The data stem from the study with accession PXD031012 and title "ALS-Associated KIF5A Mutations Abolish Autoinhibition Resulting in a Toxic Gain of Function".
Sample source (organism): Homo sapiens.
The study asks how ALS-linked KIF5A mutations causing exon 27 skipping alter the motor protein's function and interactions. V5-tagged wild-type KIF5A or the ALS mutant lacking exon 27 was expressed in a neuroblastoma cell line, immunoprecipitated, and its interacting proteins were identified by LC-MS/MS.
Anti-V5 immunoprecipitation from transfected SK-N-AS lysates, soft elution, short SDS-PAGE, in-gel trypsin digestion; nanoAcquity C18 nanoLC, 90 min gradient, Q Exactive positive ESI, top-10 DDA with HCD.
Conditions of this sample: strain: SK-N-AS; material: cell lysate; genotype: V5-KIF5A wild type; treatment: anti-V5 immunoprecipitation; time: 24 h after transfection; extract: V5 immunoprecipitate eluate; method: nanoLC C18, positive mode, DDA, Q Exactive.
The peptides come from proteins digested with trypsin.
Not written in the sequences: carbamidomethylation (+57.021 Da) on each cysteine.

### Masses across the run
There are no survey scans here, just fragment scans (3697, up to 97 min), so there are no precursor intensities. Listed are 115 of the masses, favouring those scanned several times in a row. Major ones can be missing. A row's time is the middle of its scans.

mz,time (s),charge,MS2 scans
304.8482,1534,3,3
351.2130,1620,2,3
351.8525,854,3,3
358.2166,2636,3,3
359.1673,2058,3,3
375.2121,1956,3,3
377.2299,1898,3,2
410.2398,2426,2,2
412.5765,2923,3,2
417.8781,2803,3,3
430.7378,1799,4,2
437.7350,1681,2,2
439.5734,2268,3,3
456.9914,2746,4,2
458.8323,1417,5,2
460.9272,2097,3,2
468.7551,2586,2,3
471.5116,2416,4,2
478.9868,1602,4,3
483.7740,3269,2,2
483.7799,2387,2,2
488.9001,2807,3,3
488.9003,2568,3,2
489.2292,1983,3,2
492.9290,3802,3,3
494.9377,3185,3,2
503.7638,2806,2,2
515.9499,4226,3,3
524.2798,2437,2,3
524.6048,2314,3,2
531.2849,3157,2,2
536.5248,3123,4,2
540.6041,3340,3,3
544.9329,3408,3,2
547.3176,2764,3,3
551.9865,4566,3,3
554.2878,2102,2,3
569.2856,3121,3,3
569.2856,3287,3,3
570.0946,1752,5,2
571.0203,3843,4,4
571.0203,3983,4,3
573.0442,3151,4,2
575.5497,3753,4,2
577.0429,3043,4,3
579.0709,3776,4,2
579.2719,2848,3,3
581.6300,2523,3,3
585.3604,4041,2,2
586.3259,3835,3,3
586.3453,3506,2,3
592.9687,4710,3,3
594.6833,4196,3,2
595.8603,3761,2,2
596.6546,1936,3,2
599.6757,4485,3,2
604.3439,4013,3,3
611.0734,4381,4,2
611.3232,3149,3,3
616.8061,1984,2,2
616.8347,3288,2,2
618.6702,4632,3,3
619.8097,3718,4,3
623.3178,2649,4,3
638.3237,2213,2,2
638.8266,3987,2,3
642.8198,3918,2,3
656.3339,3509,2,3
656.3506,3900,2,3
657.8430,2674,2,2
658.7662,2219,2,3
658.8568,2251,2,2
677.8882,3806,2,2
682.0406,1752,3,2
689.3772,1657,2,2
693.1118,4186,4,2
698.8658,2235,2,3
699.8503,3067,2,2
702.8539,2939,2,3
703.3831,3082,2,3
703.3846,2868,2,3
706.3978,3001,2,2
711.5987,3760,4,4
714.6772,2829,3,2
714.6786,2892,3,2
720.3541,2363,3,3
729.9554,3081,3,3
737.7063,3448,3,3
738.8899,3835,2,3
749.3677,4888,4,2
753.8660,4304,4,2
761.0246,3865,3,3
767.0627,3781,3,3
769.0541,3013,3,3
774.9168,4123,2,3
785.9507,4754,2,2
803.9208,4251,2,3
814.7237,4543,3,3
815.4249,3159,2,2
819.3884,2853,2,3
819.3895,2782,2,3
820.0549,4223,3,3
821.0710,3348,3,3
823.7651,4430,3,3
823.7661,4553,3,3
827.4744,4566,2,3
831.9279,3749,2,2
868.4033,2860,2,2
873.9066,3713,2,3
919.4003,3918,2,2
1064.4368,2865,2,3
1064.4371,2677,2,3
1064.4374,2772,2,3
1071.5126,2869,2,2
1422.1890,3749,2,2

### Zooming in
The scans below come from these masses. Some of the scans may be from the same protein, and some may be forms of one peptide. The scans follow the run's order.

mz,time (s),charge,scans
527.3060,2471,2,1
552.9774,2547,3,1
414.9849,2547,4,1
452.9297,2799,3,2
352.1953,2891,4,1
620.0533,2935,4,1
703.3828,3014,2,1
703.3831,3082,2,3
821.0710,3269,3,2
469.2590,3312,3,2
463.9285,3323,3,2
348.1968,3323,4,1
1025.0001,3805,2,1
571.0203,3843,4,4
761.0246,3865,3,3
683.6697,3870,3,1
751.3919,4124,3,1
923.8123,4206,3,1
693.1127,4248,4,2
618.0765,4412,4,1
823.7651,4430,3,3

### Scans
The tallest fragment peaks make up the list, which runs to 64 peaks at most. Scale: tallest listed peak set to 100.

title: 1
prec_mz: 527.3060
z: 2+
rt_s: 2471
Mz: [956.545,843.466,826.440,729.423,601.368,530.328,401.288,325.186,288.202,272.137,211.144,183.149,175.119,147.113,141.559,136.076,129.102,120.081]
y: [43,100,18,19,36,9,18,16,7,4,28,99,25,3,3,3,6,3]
Candidates: {"PLNQAEILR": "99%"}
Source protein: Kinesin heavy chain isoform 5A (KIF5A, Q12840)
Peaks accounted for:
175.119	y1
183.149	a2
211.144	b2
288.202	y2
325.186	b3
401.288	y3
530.328	y4
601.368	y5
729.423	y6
826.440	y7-NH3
843.466	y7
956.545	y8

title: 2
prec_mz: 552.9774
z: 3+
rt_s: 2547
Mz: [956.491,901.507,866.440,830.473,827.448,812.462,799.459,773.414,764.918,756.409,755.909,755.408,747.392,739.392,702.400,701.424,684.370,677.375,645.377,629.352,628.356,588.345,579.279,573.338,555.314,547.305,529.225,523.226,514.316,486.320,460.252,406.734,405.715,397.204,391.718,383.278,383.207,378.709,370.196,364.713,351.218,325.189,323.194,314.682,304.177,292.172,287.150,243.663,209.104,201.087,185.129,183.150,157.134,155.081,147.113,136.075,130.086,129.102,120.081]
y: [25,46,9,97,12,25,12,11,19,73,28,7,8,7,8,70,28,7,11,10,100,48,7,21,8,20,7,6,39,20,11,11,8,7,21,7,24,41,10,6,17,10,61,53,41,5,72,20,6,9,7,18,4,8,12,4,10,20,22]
Candidates: {"FRPLNQAEILRGDK": "99%"}
Source protein: Kinesin heavy chain isoform 5A (KIF5A, Q12840)
Peaks accounted for:
120.081	imm(F)
129.102	y1-H2O
130.086	y1-NH3
147.113	y1
201.087	internal AE
287.150	b2-NH3
304.177	b2
314.682	b5 2+
325.189	internal PLN
351.218	y6 2+
370.196	b6-NH3 2+
378.709	b6 2+
383.278	internal ILR
405.715	b7-NH3 2+
406.734	y7-H2O 2+
486.320	a4
514.316	b4
547.305	p-NH3 3+
588.345	y5
628.356	b5
677.375	y12 2+
701.424	y6
739.392	b6-NH3
747.392	b13-NH3 2+
755.909	b13 2+
756.409	b6
799.459	a7
812.462	y7-H2O
827.448	b7
830.473	y7
901.507	y8
956.491	b8

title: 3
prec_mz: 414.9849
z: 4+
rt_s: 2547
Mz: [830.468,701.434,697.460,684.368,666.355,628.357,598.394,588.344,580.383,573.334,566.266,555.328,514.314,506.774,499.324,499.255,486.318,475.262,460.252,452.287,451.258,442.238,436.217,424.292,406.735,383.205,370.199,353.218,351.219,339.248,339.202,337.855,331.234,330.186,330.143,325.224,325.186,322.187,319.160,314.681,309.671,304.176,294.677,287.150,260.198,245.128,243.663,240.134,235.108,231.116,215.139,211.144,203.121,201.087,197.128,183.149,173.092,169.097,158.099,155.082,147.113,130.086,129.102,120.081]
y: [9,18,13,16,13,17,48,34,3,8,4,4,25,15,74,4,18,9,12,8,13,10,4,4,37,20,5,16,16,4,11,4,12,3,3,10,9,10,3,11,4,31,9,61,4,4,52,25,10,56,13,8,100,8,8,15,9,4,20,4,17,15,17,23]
The same neutral mass as scan 2, at another charge and at about the same time. Recurring here: that scan's b4, b5, b5 2+, y1, y5, y6, y6 2+ and y7.
Candidates: {"FRPLNQAEILRGDK": "99%"}
Source protein: Kinesin heavy chain isoform 5A (KIF5A, Q12840)
Peaks accounted for:
120.081	imm(F)
129.102	y1-H2O
130.086	y1-NH3
147.113	y1
287.150	b2-NH3
294.677	y5 2+
304.176	b2
314.681	b5 2+
319.160	y3
325.186	internal PLN
351.219	y6 2+
370.199	b6-NH3 2+
406.735	y7-H2O 2+
442.238	internal LRGD
451.258	y8 2+
475.262	y4
486.318	a4
506.774	y9-NH3 2+
514.314	b4
588.344	y5
628.357	b5
701.434	y6
830.468	y7
Probably co-isolated: MVVPAALK (2+), giving b2 231.116, y2 260.198, b3 330.186, y3 331.234, y5 499.324, y6 598.394, y7 697.460

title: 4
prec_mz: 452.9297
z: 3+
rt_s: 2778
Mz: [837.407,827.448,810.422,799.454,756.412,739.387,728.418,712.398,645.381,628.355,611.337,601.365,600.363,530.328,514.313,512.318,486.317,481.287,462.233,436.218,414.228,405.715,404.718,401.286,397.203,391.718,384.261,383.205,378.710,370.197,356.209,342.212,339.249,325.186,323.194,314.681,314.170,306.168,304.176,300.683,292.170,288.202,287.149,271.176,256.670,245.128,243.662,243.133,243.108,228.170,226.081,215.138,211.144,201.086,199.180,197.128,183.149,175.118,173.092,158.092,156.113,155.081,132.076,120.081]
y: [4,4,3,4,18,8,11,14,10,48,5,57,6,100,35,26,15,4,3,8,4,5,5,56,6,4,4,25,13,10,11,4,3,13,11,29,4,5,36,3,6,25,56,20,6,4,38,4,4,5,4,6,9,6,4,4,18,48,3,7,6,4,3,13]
Against scan 2, this peptide measures about 300.14 Da lighter. The peaks in common include scan 2's b2, b4, b5, b5 2+, b6, b6 2+ and b7. Shifted by that mass: that scan's y5 to 288.202 (y2 here), y6 to 401.286 (y3 here), y7 to 530.328 (y4 here), y8 to 601.365 (y5 here).
Candidates: {"FRPLNQAEILR": "99%"}
Source protein: Kinesin heavy chain isoform 5A (KIF5A, Q12840)
Peaks accounted for:
120.081	imm(F)
158.092	y1-NH3
173.092	internal AE-CO
175.118	y1
183.149	internal PL-CO
201.086	internal AE
211.144	internal PL
215.138	internal EI-CO
243.108	internal NQ
243.133	internal EI
271.176	y2-NH3
287.149	b2-NH3
288.202	y2
304.176	b2
306.168	b5-NH3 2+
314.170	internal AEI
314.681	b5 2+
325.186	internal PLN
356.209	y6-H2O 2+
370.197	b6-NH3 2+
378.710	b6 2+
384.261	y3-NH3
401.286	y3
405.715	b7-NH3 2+
414.228	b7 2+
481.287	internal RPLN
486.317	a4
512.318	y4-H2O
514.313	b4
530.328	y4
600.363	a5
601.365	y5
628.355	b5
712.398	y6-NH3
728.418	a6
739.387	b6-NH3
756.412	b6
799.454	a7
810.422	b7-NH3
827.448	b7

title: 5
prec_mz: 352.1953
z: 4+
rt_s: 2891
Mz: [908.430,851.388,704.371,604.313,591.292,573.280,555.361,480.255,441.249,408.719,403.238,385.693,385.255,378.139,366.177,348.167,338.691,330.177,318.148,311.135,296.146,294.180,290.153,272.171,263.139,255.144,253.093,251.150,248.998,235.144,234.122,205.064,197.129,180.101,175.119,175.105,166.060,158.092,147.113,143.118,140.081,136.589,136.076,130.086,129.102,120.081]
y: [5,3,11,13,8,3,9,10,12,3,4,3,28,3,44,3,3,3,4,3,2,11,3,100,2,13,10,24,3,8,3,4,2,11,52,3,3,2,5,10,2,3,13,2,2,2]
Candidates: {"LHDPQLM(ox)GIIPR": "99%"}
Source protein: Kinesin heavy chain isoform 5A (KIF5A, Q12840) (or a close relative)
Peaks accounted for:
136.589	y2 2+
158.092	y1-NH3
175.119	y1
205.064	internal M(ox)G
251.150	b2
253.093	internal HD
255.144	y2-NH3
272.171	y2
296.146	b5 2+
318.148	internal LM(ox)G
348.167	b3-H2O
366.177	b3
385.255	y3
555.361	y5
573.280	b5-H2O
591.292	b5
704.371	b6
908.430	b8

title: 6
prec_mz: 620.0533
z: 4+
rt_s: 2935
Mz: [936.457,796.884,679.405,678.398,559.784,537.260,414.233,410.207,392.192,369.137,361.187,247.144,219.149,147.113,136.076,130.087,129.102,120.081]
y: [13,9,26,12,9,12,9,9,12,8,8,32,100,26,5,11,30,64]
Candidates: {"VFPPNTTQEQVYHACAM(ox)QIVK": "90%"}
Source protein: Kinesin heavy chain isoform 5A (KIF5A, Q12840)
Peaks accounted for:
120.081	imm(F)
129.102	y1-H2O
130.087	y1-NH3
136.076	imm(Y)
147.113	y1
219.149	a2
247.144	b2
369.137	internal HAC
410.207	internal PPNT
537.260	y9 2+
796.884	y13 2+
936.457	y8

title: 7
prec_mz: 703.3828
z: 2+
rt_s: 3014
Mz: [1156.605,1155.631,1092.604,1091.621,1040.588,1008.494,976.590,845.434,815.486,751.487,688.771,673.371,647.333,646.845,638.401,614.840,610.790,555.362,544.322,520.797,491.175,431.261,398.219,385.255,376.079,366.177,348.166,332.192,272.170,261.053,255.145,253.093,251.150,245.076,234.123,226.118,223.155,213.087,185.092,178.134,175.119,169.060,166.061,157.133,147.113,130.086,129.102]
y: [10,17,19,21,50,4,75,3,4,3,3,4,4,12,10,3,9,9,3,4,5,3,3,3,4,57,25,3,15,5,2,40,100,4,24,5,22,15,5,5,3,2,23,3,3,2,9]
Same neutral mass as scan 5, at another charge, but 2 min later. The peaks in common include that scan's b2, b3, y1, y2, y3 and y5.
Candidates: {"LHDPQLM(ox)GIIPR": "99%"}
Source protein: Kinesin heavy chain isoform 5A (KIF5A, Q12840) (or a close relative)
Peaks accounted for:
175.119	y1
185.092	internal DP-CO
213.087	internal DP
223.155	a2
226.118	internal PQ
251.150	b2
253.093	internal HD
255.145	y2-NH3
272.170	y2
348.166	b3-H2O
366.177	b3
385.255	y3
520.797	y9 2+
555.362	y5
614.840	y11-CH4SO 2+
638.401	y6-CH4SO
646.845	y11 2+
815.486	y7
976.590	y9-CH4SO
1040.588	y9
1091.621	y10-CH4SO
1155.631	y10

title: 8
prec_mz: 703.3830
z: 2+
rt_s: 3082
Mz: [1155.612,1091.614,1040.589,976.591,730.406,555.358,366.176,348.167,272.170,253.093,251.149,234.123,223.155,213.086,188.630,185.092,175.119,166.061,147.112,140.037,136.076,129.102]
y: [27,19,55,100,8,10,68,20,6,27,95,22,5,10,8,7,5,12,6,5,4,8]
The same precursor as scan 7. The peaks in common include that scan's b2, b3, y1, y2, y5, y9 and y10.
Candidates: {"LHDPQLM(ox)GIIPR": "90%"}
Source protein: Kinesin heavy chain isoform 5A (KIF5A, Q12840) (or a close relative)
Peaks accounted for:
175.119	y1
185.092	internal DP-CO
213.086	internal DP
223.155	a2
251.149	b2
253.093	internal HD
272.170	y2
348.167	b3-H2O
366.176	b3
555.358	y5
976.591	y9-CH4SO
1040.589	y9
1091.614	y10-CH4SO
1155.612	y10

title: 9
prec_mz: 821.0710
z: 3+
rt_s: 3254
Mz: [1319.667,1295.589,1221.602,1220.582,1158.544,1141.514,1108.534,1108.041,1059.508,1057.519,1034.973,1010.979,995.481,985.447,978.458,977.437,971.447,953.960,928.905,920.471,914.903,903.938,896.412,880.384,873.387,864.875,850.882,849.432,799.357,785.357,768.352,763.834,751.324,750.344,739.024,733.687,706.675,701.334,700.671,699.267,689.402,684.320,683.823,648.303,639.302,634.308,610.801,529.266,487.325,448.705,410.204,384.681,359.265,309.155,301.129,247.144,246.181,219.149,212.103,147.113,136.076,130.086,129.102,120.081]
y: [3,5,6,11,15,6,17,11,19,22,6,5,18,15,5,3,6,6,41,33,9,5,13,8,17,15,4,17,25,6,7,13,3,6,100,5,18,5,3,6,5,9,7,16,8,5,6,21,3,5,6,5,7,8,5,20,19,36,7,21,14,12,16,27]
Compared with scan 6, this peptide measures about 15.99 Da lighter. Shared peaks include that scan's b2 and y1. Shifted by that mass, divided by the ion's charge: scan 6's y8 to 920.471, y9 2+ to 529.266.
Candidates: {"VFPPNTTQEQVYHACAMQIVK": "99%"}
Source protein: Kinesin heavy chain isoform 5A (KIF5A, Q12840)
Peaks accounted for:
120.081	imm(F)
129.102	y1-H2O
130.086	y1-NH3
136.076	imm(Y)
147.113	y1
212.103	internal PN
219.149	a2
246.181	y2
247.144	b2
301.129	internal YH
309.155	internal PPN
359.265	y3
410.204	internal PPNT
487.325	y4
529.266	y9 2+
610.801	y10 2+
639.302	b6-NH3
689.402	y6
706.675	y18 3+
739.024	y19 3+
849.432	y7
920.471	y8
953.960	y16 2+
1010.979	y17 2+
1057.519	y9
1059.508	y18 2+
1108.041	y19 2+
1108.534	b19 2+
1220.582	y10
1319.667	y11

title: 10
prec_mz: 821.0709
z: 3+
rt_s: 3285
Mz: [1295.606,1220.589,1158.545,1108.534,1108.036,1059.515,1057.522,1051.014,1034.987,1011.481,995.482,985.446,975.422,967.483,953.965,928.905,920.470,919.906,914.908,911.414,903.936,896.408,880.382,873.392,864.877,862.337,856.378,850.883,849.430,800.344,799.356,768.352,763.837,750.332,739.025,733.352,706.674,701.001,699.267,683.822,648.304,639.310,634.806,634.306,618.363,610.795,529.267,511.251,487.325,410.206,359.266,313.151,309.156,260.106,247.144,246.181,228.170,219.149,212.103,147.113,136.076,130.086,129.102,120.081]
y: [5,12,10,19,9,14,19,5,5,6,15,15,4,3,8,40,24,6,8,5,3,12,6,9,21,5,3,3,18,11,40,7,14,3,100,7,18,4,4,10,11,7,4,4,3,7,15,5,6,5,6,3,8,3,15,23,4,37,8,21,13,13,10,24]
The same precursor as scan 9. The peaks in common include scan 9's y9 2+, y10, y10 2+, y16 2+, y18 2+, y18 3+, y19 2+ and y19 3+.
Candidates: {"VFPPNTTQEQVYHACAMQIVK": "99%"}
Source protein: Kinesin heavy chain isoform 5A (KIF5A, Q12840)
Peaks accounted for:
120.081	imm(F)
129.102	y1-H2O
130.086	y1-NH3
136.076	imm(Y)
147.113	y1
212.103	internal PN
219.149	a2
228.170	y2-H2O
246.181	y2
247.144	b2
260.106	internal MQ
309.156	internal PPN
313.151	internal PNT
359.266	y3
410.206	internal PPNT
487.325	y4
511.251	internal PPNTT
529.267	y9 2+
610.795	y10 2+
618.363	y5
639.310	b6-NH3
706.674	y18 3+
739.025	y19 3+
849.430	y7
920.470	y8
953.965	y16 2+
1057.522	y9
1059.515	y18 2+
1108.036	y19 2+
1108.534	y19 2+ iso1
1220.589	y10

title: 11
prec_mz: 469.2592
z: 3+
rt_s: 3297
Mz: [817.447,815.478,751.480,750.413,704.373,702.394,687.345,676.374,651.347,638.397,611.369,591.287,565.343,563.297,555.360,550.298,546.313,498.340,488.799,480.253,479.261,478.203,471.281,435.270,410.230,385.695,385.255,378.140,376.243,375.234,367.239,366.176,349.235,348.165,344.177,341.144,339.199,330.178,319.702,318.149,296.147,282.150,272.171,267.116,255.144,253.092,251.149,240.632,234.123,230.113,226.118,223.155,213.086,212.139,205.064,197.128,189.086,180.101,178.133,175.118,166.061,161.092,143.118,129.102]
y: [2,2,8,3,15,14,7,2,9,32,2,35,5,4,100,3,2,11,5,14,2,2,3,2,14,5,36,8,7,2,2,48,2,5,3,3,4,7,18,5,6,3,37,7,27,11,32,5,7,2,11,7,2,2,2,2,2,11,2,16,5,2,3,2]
Same neutral mass as scan 5, in a different charge state, but 7 min later. Recurring here: that scan's b3, b5, b5 2+, b6, y1, y2, y3 and y5.
Candidates: {"LHDPQLM(ox)GIIPR": "99%"}
Source protein: Kinesin heavy chain isoform 5A (KIF5A, Q12840) (or a close relative)
Peaks accounted for:
175.118	y1
205.064	internal M(ox)G
213.086	internal DP
223.155	a2
226.118	internal PQ
251.149	b2
253.092	internal HD
255.144	y2-NH3
272.171	y2
296.147	b5 2+
318.149	internal LM(ox)G
339.199	internal PQL
341.144	internal DPQ
344.177	b6-NH3 2+
348.165	b3-H2O
366.176	b3
385.255	y3
478.203	internal HDPQ
498.340	y4
555.360	y5
591.287	b5
638.397	y6-CH4SO
676.374	a6
687.345	b6-NH3
702.394	y6
704.373	b6
751.480	y7-CH4SO
815.478	y7
Probably co-isolated: TSVTDFLR (2+), giving b2 189.086, y3 435.270, y4 550.298, y5 651.347, y6 750.413

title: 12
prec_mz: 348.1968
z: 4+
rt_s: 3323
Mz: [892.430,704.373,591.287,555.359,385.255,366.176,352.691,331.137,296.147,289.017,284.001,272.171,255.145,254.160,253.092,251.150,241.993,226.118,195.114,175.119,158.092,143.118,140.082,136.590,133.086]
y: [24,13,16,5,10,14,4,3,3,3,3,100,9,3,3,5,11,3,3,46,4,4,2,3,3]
Compared with scan 7, the neutral mass is about 15.99 Da lighter. The peaks in common include that scan's b2, b3, y1, y2, y3 and y5.
Candidates: {"LHDPQLMGIIPR": "99%"}
Source protein: Kinesin heavy chain isoform 5A (KIF5A, Q12840) (or a close relative)
Peaks accounted for:
136.590	y2 2+
158.092	y1-NH3
175.119	y1
226.118	internal PQ
251.150	b2
253.092	internal HD
254.160	y2-H2O
255.145	y2-NH3
272.171	y2
296.147	b5 2+
352.691	b6 2+
366.176	b3
385.255	y3
555.359	y5
591.287	b5
704.373	b6
892.430	b8

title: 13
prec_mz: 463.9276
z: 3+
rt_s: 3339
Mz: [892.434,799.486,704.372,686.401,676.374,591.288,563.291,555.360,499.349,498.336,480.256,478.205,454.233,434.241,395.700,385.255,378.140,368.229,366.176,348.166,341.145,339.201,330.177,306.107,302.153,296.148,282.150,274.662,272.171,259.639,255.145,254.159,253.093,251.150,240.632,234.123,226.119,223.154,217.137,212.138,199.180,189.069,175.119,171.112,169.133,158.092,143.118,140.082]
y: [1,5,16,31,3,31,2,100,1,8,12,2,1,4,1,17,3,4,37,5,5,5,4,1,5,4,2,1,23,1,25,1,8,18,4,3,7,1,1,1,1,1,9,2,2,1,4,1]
The same neutral mass as scan 12, in a different charge state and at about the same time. Shared peaks include scan 12's b5, b5 2+, b6, b8, y1, y2, y3 and y5.
Candidates: {"LHDPQLMGIIPR": "99%"}
Source protein: Kinesin heavy chain isoform 5A (KIF5A, Q12840) (or a close relative)
Peaks accounted for:
143.118	internal GI-CO
158.092	y1-NH3
171.112	internal GI
175.119	y1
189.069	internal MG
223.154	a2
226.119	internal PQ
251.150	b2
253.093	internal HD
254.159	y2-H2O
255.145	y2-NH3
272.171	y2
296.148	b5 2+
302.153	internal LMG
339.201	internal PQL
341.145	internal DPQ
348.166	b3-H2O
366.176	b3
368.229	y3-NH3
385.255	y3
478.205	internal HDPQ
498.336	y4
555.360	y5
563.291	a5
591.288	b5
676.374	a6
686.401	y6
704.372	b6
799.486	y7
892.434	b8

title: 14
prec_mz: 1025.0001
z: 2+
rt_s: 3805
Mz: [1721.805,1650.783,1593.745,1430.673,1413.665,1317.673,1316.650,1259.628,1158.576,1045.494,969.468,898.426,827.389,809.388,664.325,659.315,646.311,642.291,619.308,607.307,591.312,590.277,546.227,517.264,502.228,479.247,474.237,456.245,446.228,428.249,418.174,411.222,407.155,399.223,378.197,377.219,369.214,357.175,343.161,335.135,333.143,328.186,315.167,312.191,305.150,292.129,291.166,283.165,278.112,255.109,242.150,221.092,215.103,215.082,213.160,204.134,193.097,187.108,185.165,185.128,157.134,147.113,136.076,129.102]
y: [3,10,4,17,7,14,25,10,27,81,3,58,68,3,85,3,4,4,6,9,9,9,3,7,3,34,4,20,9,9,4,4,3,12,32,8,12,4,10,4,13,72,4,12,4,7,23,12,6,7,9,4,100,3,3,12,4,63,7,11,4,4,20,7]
Candidates: {"DVLAGYNGTIFAYGQTSSGK": "99%"}
Source protein: Kinesin heavy chain isoform 5A (KIF5A, Q12840)
Peaks accounted for:
129.102	y1-H2O
136.076	imm(Y)
147.113	y1
157.134	internal LA-CO
185.128	internal LA
185.165	internal VL-CO
187.108	a2
193.097	internal GY-CO
204.134	y2
213.160	internal VL
215.103	b2
221.092	internal GY
242.150	internal LAG
278.112	internal YN
291.166	y3
292.129	internal AGY
328.186	b3
335.135	internal GYN
378.197	y4
399.223	b4
428.249	a5
456.245	b5
479.247	y5
590.277	y6-NH3
591.312	a6
607.307	y6
619.308	b6
646.311	y7-H2O
664.325	y7
827.389	y8
898.426	y9
1045.494	y10
1158.576	y11
1259.628	y12
1316.650	y13
1413.665	y14-NH3
1593.745	y15
1650.783	y16
1721.805	y17

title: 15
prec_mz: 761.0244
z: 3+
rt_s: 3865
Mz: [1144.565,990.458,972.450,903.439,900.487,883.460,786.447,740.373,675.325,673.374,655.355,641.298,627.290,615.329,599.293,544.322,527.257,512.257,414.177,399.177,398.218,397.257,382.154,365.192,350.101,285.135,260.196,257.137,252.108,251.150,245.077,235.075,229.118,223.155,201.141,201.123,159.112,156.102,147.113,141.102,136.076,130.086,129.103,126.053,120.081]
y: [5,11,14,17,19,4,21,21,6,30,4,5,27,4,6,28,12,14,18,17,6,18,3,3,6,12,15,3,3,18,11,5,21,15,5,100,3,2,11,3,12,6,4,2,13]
Candidates: {"DIFNHIYSM(ox)DENLEFHIK": "99%"}
Source protein: Kinesin heavy chain isoform 5A (KIF5A, Q12840)
Peaks accounted for:
120.081	imm(F)
129.103	y1-H2O
130.086	y1-NH3
136.076	imm(Y)
147.113	y1
201.123	a2
223.155	internal HI-CO
229.118	b2
235.075	internal SM(ox)
245.077	internal DE
251.150	internal HI
252.108	internal NH
260.196	y2
285.135	internal FH
350.101	internal SM(ox)D
365.192	internal NHI
397.257	y3
398.218	internal FHI
399.177	internal FNH
414.177	internal EFH
527.257	internal LEFH
544.322	y4
599.293	a5
627.290	b5
655.355	y5-H2O
673.374	y5
740.373	b6
786.447	y6
883.460	y7-NH3
900.487	y7
903.439	b7
972.450	b8-H2O
990.458	b8
1144.565	y9

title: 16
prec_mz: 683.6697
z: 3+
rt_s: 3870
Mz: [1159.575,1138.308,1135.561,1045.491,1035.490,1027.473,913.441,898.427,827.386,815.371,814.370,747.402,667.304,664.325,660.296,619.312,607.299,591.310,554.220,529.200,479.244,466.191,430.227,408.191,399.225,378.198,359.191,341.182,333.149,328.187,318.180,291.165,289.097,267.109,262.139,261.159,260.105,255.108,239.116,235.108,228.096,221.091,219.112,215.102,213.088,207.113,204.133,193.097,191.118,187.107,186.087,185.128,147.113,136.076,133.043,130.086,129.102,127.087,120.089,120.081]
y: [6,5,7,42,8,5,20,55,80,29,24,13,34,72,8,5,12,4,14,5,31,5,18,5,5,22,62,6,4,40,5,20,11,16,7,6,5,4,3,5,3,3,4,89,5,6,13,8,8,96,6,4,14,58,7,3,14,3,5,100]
The same neutral mass as scan 14, in a different charge state. The peaks in common include that scan's y3, y4, y5, y6, y7, y8, y9 and y10.
Candidates: {"DVLAGYNGTIFAYGQTSSGK": "99%"}
Source protein: Kinesin heavy chain isoform 5A (KIF5A, Q12840)
Peaks accounted for:
120.081	imm(F)
129.102	y1-H2O
130.086	y1-NH3
136.076	imm(Y)
147.113	y1
185.128	internal LA
186.087	internal GQ
187.107	a2
191.118	internal FA-CO
193.097	internal GY-CO
204.133	y2
207.113	internal AY-CO
215.102	b2
219.112	internal FA
221.091	internal GY
235.108	internal AY
261.159	internal IF
291.165	y3
328.187	b3
378.198	y4
399.225	b4
479.244	y5
591.310	a6
607.299	y6
619.312	b6
664.325	y7
827.386	y8
898.427	y9
1027.473	y10-H2O
1045.491	y10

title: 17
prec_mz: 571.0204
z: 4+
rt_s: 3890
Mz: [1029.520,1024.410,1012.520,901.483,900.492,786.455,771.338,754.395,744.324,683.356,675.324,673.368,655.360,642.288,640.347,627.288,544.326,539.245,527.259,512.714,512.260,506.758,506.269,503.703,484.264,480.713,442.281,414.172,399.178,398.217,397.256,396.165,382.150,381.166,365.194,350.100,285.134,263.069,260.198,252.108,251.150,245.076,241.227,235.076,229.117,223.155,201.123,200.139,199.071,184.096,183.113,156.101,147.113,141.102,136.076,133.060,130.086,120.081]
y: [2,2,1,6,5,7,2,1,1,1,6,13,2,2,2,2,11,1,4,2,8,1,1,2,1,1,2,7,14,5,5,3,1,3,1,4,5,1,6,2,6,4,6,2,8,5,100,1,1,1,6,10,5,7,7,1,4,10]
Same neutral mass as scan 15, at another charge and at about the same time. The peaks in common include that scan's b5, y1, y2, y3, y4, y5, y6 and y7.
Candidates: {"DIFNHIYSM(ox)DENLEFHIK": "99%"}
Source protein: Kinesin heavy chain isoform 5A (KIF5A, Q12840)
Peaks accounted for:
120.081	imm(F)
130.086	y1-NH3
136.076	imm(Y)
147.113	y1
201.123	a2
223.155	internal HI-CO
229.117	b2
235.076	internal SM(ox)
245.076	internal DE
251.150	internal HI
252.108	internal NH
260.198	y2
263.069	internal M(ox)D
285.134	internal FH
350.100	internal SM(ox)D
365.194	internal NHI
397.256	y3
398.217	internal FHI
399.178	internal FNH
506.269	y8-H2O 2+
506.758	y8-NH3 2+
512.260	internal IFNH
527.259	internal LEFH
544.326	y4
627.288	b5
655.360	y5-H2O
673.368	y5
771.338	y12 2+
786.455	y6
900.492	y7
1012.520	y8-NH3
1029.520	y8

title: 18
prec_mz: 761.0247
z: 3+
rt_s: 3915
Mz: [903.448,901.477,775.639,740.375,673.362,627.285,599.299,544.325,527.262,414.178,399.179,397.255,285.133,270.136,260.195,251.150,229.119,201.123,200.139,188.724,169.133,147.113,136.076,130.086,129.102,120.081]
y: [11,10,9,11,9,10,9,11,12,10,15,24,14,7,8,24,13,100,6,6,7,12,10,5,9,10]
The same neutral mass as scan 17, in a different charge state and at about the same time. Shared peaks include scan 17's b2, b5, y1, y2, y3, y4 and y5.
Candidates: {"DIFNHIYSM(ox)DENLEFHIK": "99%"}
Source protein: Kinesin heavy chain isoform 5A (KIF5A, Q12840)
Peaks accounted for:
120.081	imm(F)
129.102	y1-H2O
130.086	y1-NH3
136.076	imm(Y)
147.113	y1
201.123	a2
229.119	b2
251.150	internal HI
260.195	y2
285.133	internal FH
397.255	y3
399.179	internal FNH
414.178	internal EFH
527.262	internal LEFH
544.325	y4
627.285	b5
673.362	y5
740.375	b6
903.448	b7

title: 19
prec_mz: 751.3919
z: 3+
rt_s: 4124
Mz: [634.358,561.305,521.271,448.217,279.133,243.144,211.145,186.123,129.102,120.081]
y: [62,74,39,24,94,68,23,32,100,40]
Candidates: {"GDKFIPIFQGDDSVVIGGKPY": "90%"}
Source protein: Kinesin heavy chain isoform 5A (KIF5A, Q12840)
Peaks accounted for:
120.081	imm(F)
186.123	internal GK
211.145	internal IP
243.144	internal GGK
279.133	y2
448.217	b4
521.271	y5
561.305	b5
634.358	y6

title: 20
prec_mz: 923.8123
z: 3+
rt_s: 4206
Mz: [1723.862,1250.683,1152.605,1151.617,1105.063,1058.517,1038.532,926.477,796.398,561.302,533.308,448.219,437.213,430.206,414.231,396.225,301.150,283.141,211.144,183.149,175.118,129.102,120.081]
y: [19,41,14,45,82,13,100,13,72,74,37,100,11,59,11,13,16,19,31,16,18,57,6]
Relative to scan 19, the neutral mass is about 517.26 Da heavier. The peaks in common include that scan's b4 and b5. Moved by the same mass: scan 19's y2 to 796.398 (y6 here), y5 to 1038.532 (y9 here), y6 to 1151.617 (y10 here).
Candidates: {"GDKFIPIFQGDDSVVIGGKPYVFDR": "90%"}
Source protein: Kinesin heavy chain isoform 5A (KIF5A, Q12840)
Peaks accounted for:
120.081	imm(F)
175.118	y1
183.149	internal IP-CO
211.144	internal IP
283.141	b3-H2O
301.150	b3
430.206	b4-H2O
437.213	y3
448.219	b4
533.308	a5
561.302	b5
796.398	y6
1038.532	y9
1105.063	y20 2+
1151.617	y10
1152.605	y21-H2O 2+
1250.683	y11
1723.862	y16

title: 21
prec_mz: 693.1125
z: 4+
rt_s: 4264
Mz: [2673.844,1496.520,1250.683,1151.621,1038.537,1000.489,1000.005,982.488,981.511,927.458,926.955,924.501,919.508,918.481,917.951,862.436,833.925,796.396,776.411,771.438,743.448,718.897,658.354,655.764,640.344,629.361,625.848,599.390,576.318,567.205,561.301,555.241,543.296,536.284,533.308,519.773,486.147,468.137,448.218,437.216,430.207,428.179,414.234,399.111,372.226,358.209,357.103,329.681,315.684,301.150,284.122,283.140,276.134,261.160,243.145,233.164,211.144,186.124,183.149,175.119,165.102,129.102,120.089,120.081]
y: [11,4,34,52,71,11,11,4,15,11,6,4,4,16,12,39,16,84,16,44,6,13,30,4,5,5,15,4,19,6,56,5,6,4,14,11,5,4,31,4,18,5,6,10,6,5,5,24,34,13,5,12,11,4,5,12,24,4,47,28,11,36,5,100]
Same neutral mass as scan 20, at another charge. Shared peaks include that scan's b4, b5, y1, y3, y6, y9, y10 and y11.
Candidates: {"GDKFIPIFQGDDSVVIGGKPYVFDR": "99%"}
Source protein: Kinesin heavy chain isoform 5A (KIF5A, Q12840)
Peaks accounted for:
120.081	imm(F)
175.119	y1
183.149	internal IP-CO
186.124	internal GK
211.144	internal IP
233.164	internal FI-CO
243.145	internal GGK
261.160	internal FI
276.134	internal FQ
283.140	b3-H2O
284.122	b3-NH3
301.150	b3
329.681	b6 2+
430.207	b4-H2O
437.216	y3
448.218	b4
519.773	y9 2+
533.308	a5
536.284	y4
543.296	b5-H2O
561.301	b5
576.318	y10 2+
625.848	y11 2+
640.344	b6-H2O
658.354	b6
718.897	y13 2+
743.448	a7
771.438	b7
776.411	y14 2+
796.396	y6
833.925	y15 2+
862.436	y16 2+
917.951	y17-NH3 2+
924.501	y7
981.511	y8
1000.005	y18 2+
1038.537	y9
1151.621	y10
1250.683	y11

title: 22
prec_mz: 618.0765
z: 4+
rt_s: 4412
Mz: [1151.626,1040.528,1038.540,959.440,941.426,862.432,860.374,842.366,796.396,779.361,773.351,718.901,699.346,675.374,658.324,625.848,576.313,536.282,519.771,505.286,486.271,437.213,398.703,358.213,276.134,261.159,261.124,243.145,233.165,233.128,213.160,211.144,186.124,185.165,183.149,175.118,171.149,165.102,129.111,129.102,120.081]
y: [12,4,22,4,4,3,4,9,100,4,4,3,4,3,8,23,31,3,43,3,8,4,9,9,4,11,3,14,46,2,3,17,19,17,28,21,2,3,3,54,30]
Compared with scan 20, this peptide measures about 300.14 Da lighter. Shared peaks include that scan's y1, y3, y6, y9 and y10. Shifted by that mass: scan 20's b5 to 261.159 (b2 here).
Candidates: {"FIPIFQGDDSVVIGGKPYVFDR": "99%"}
Source protein: Kinesin heavy chain isoform 5A (KIF5A, Q12840)
Peaks accounted for:
120.081	imm(F)
175.118	y1
183.149	internal IP-CO
185.165	internal VI-CO
186.124	internal GK
211.144	internal IP
213.160	internal VI
233.128	internal PY-CO
233.165	a2
243.145	b2-H2O
261.124	internal PY
261.159	b2
276.134	internal FQ
358.213	b3
398.703	y6 2+
437.213	y3
486.271	internal PIFQ
519.771	y9 2+
536.282	y4
576.313	y10 2+
625.848	y11 2+
675.374	y12 2+
699.346	y5
718.901	y13 2+
779.361	y6-NH3
796.396	y6
862.432	y16 2+
1038.540	y9
1151.626	y10

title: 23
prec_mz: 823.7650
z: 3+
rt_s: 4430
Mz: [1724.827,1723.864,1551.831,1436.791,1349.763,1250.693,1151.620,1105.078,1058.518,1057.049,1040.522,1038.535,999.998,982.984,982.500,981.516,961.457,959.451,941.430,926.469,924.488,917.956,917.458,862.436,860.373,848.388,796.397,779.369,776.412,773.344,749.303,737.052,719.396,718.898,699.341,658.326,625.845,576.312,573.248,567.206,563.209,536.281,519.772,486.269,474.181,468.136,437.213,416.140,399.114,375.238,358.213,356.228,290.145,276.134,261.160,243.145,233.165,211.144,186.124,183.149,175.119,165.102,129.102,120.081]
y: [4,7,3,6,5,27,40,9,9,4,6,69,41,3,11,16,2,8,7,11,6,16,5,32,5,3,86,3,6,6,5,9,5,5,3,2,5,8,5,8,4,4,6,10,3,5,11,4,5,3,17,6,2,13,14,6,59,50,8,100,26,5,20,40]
The same neutral mass as scan 22, at another charge and at about the same time. Recurring here: that scan's y6, y9, y9 2+, y10, y10 2+, y11 2+, y13 2+ and y16 2+.
Candidates: {"FIPIFQGDDSVVIGGKPYVFDR": "99%"}
Source protein: Kinesin heavy chain isoform 5A (KIF5A, Q12840)
Peaks accounted for:
120.081	imm(F)
175.119	y1
183.149	internal IP-CO
186.124	internal GK
211.144	internal IP
233.165	a2
243.145	internal GGK
261.160	b2
276.134	internal FQ
290.145	y2
356.228	internal IGGK
358.213	b3
416.140	internal QGDD
437.213	y3
486.269	internal PIFQ
519.772	y9 2+
536.281	y4
576.312	y10 2+
625.845	y11 2+
699.341	y5
718.898	y13 2+
719.396	y13 2+ iso1
737.052	y20 3+
776.412	y14 2+
779.369	y6-NH3
796.397	y6
862.436	y16 2+
917.458	y17-H2O 2+
917.956	y17-NH3 2+
924.488	y7
926.469	y17 2+
981.516	y8
999.998	y18 2+
1038.535	y9
1105.078	y20 2+
1151.620	y10
1250.693	y11
1349.763	y12
1436.791	y13
1551.831	y14
1723.864	y16

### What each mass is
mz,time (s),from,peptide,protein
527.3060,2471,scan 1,PLNQAEILR,KIF5A
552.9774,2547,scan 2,FRPLNQAEILRGDK,KIF5A
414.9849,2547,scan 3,FRPLNQAEILRGDK,KIF5A
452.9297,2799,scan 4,FRPLNQAEILR,KIF5A
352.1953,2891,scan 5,LHDPQLM(ox)GIIPR,KIF5A (or a close relative)
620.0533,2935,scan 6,VFPPNTTQEQVYHACAM(ox)QIVK,KIF5A
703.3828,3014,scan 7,LHDPQLM(ox)GIIPR,KIF5A (or a close relative)
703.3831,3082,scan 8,LHDPQLM(ox)GIIPR,KIF5A (or a close relative)
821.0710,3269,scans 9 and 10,VFPPNTTQEQVYHACAMQIVK,KIF5A
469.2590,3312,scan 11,LHDPQLM(ox)GIIPR,KIF5A (or a close relative)
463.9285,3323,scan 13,LHDPQLMGIIPR,KIF5A (or a close relative)
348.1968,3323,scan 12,LHDPQLMGIIPR,KIF5A (or a close relative)
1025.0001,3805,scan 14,DVLAGYNGTIFAYGQTSSGK,KIF5A
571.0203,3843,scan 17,DIFNHIYSM(ox)DENLEFHIK,KIF5A
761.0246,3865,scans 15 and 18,DIFNHIYSM(ox)DENLEFHIK,KIF5A
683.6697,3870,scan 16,DVLAGYNGTIFAYGQTSSGK,KIF5A
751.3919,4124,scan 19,GDKFIPIFQGDDSVVIGGKPY,KIF5A
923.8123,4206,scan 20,GDKFIPIFQGDDSVVIGGKPYVFDR,KIF5A
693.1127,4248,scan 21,GDKFIPIFQGDDSVVIGGKPYVFDR,KIF5A
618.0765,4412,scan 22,FIPIFQGDDSVVIGGKPYVFDR,KIF5A
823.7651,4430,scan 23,FIPIFQGDDSVVIGGKPYVFDR,KIF5A

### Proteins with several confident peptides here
- Scans 1, 2, 3, 4, 5, 6, 7, 8, 9, 10, 11, 12, 13, 14, 15, 16, 17, 18, 19, 20, 21, 22 and 23: 10 peptides of Kinesin heavy chain isoform 5A (KIF5A, Q12840). These scans cover residues 16-92, 100-111 and 115-132 of its 1032 residues. 1 of the peptides could also come from a close relative.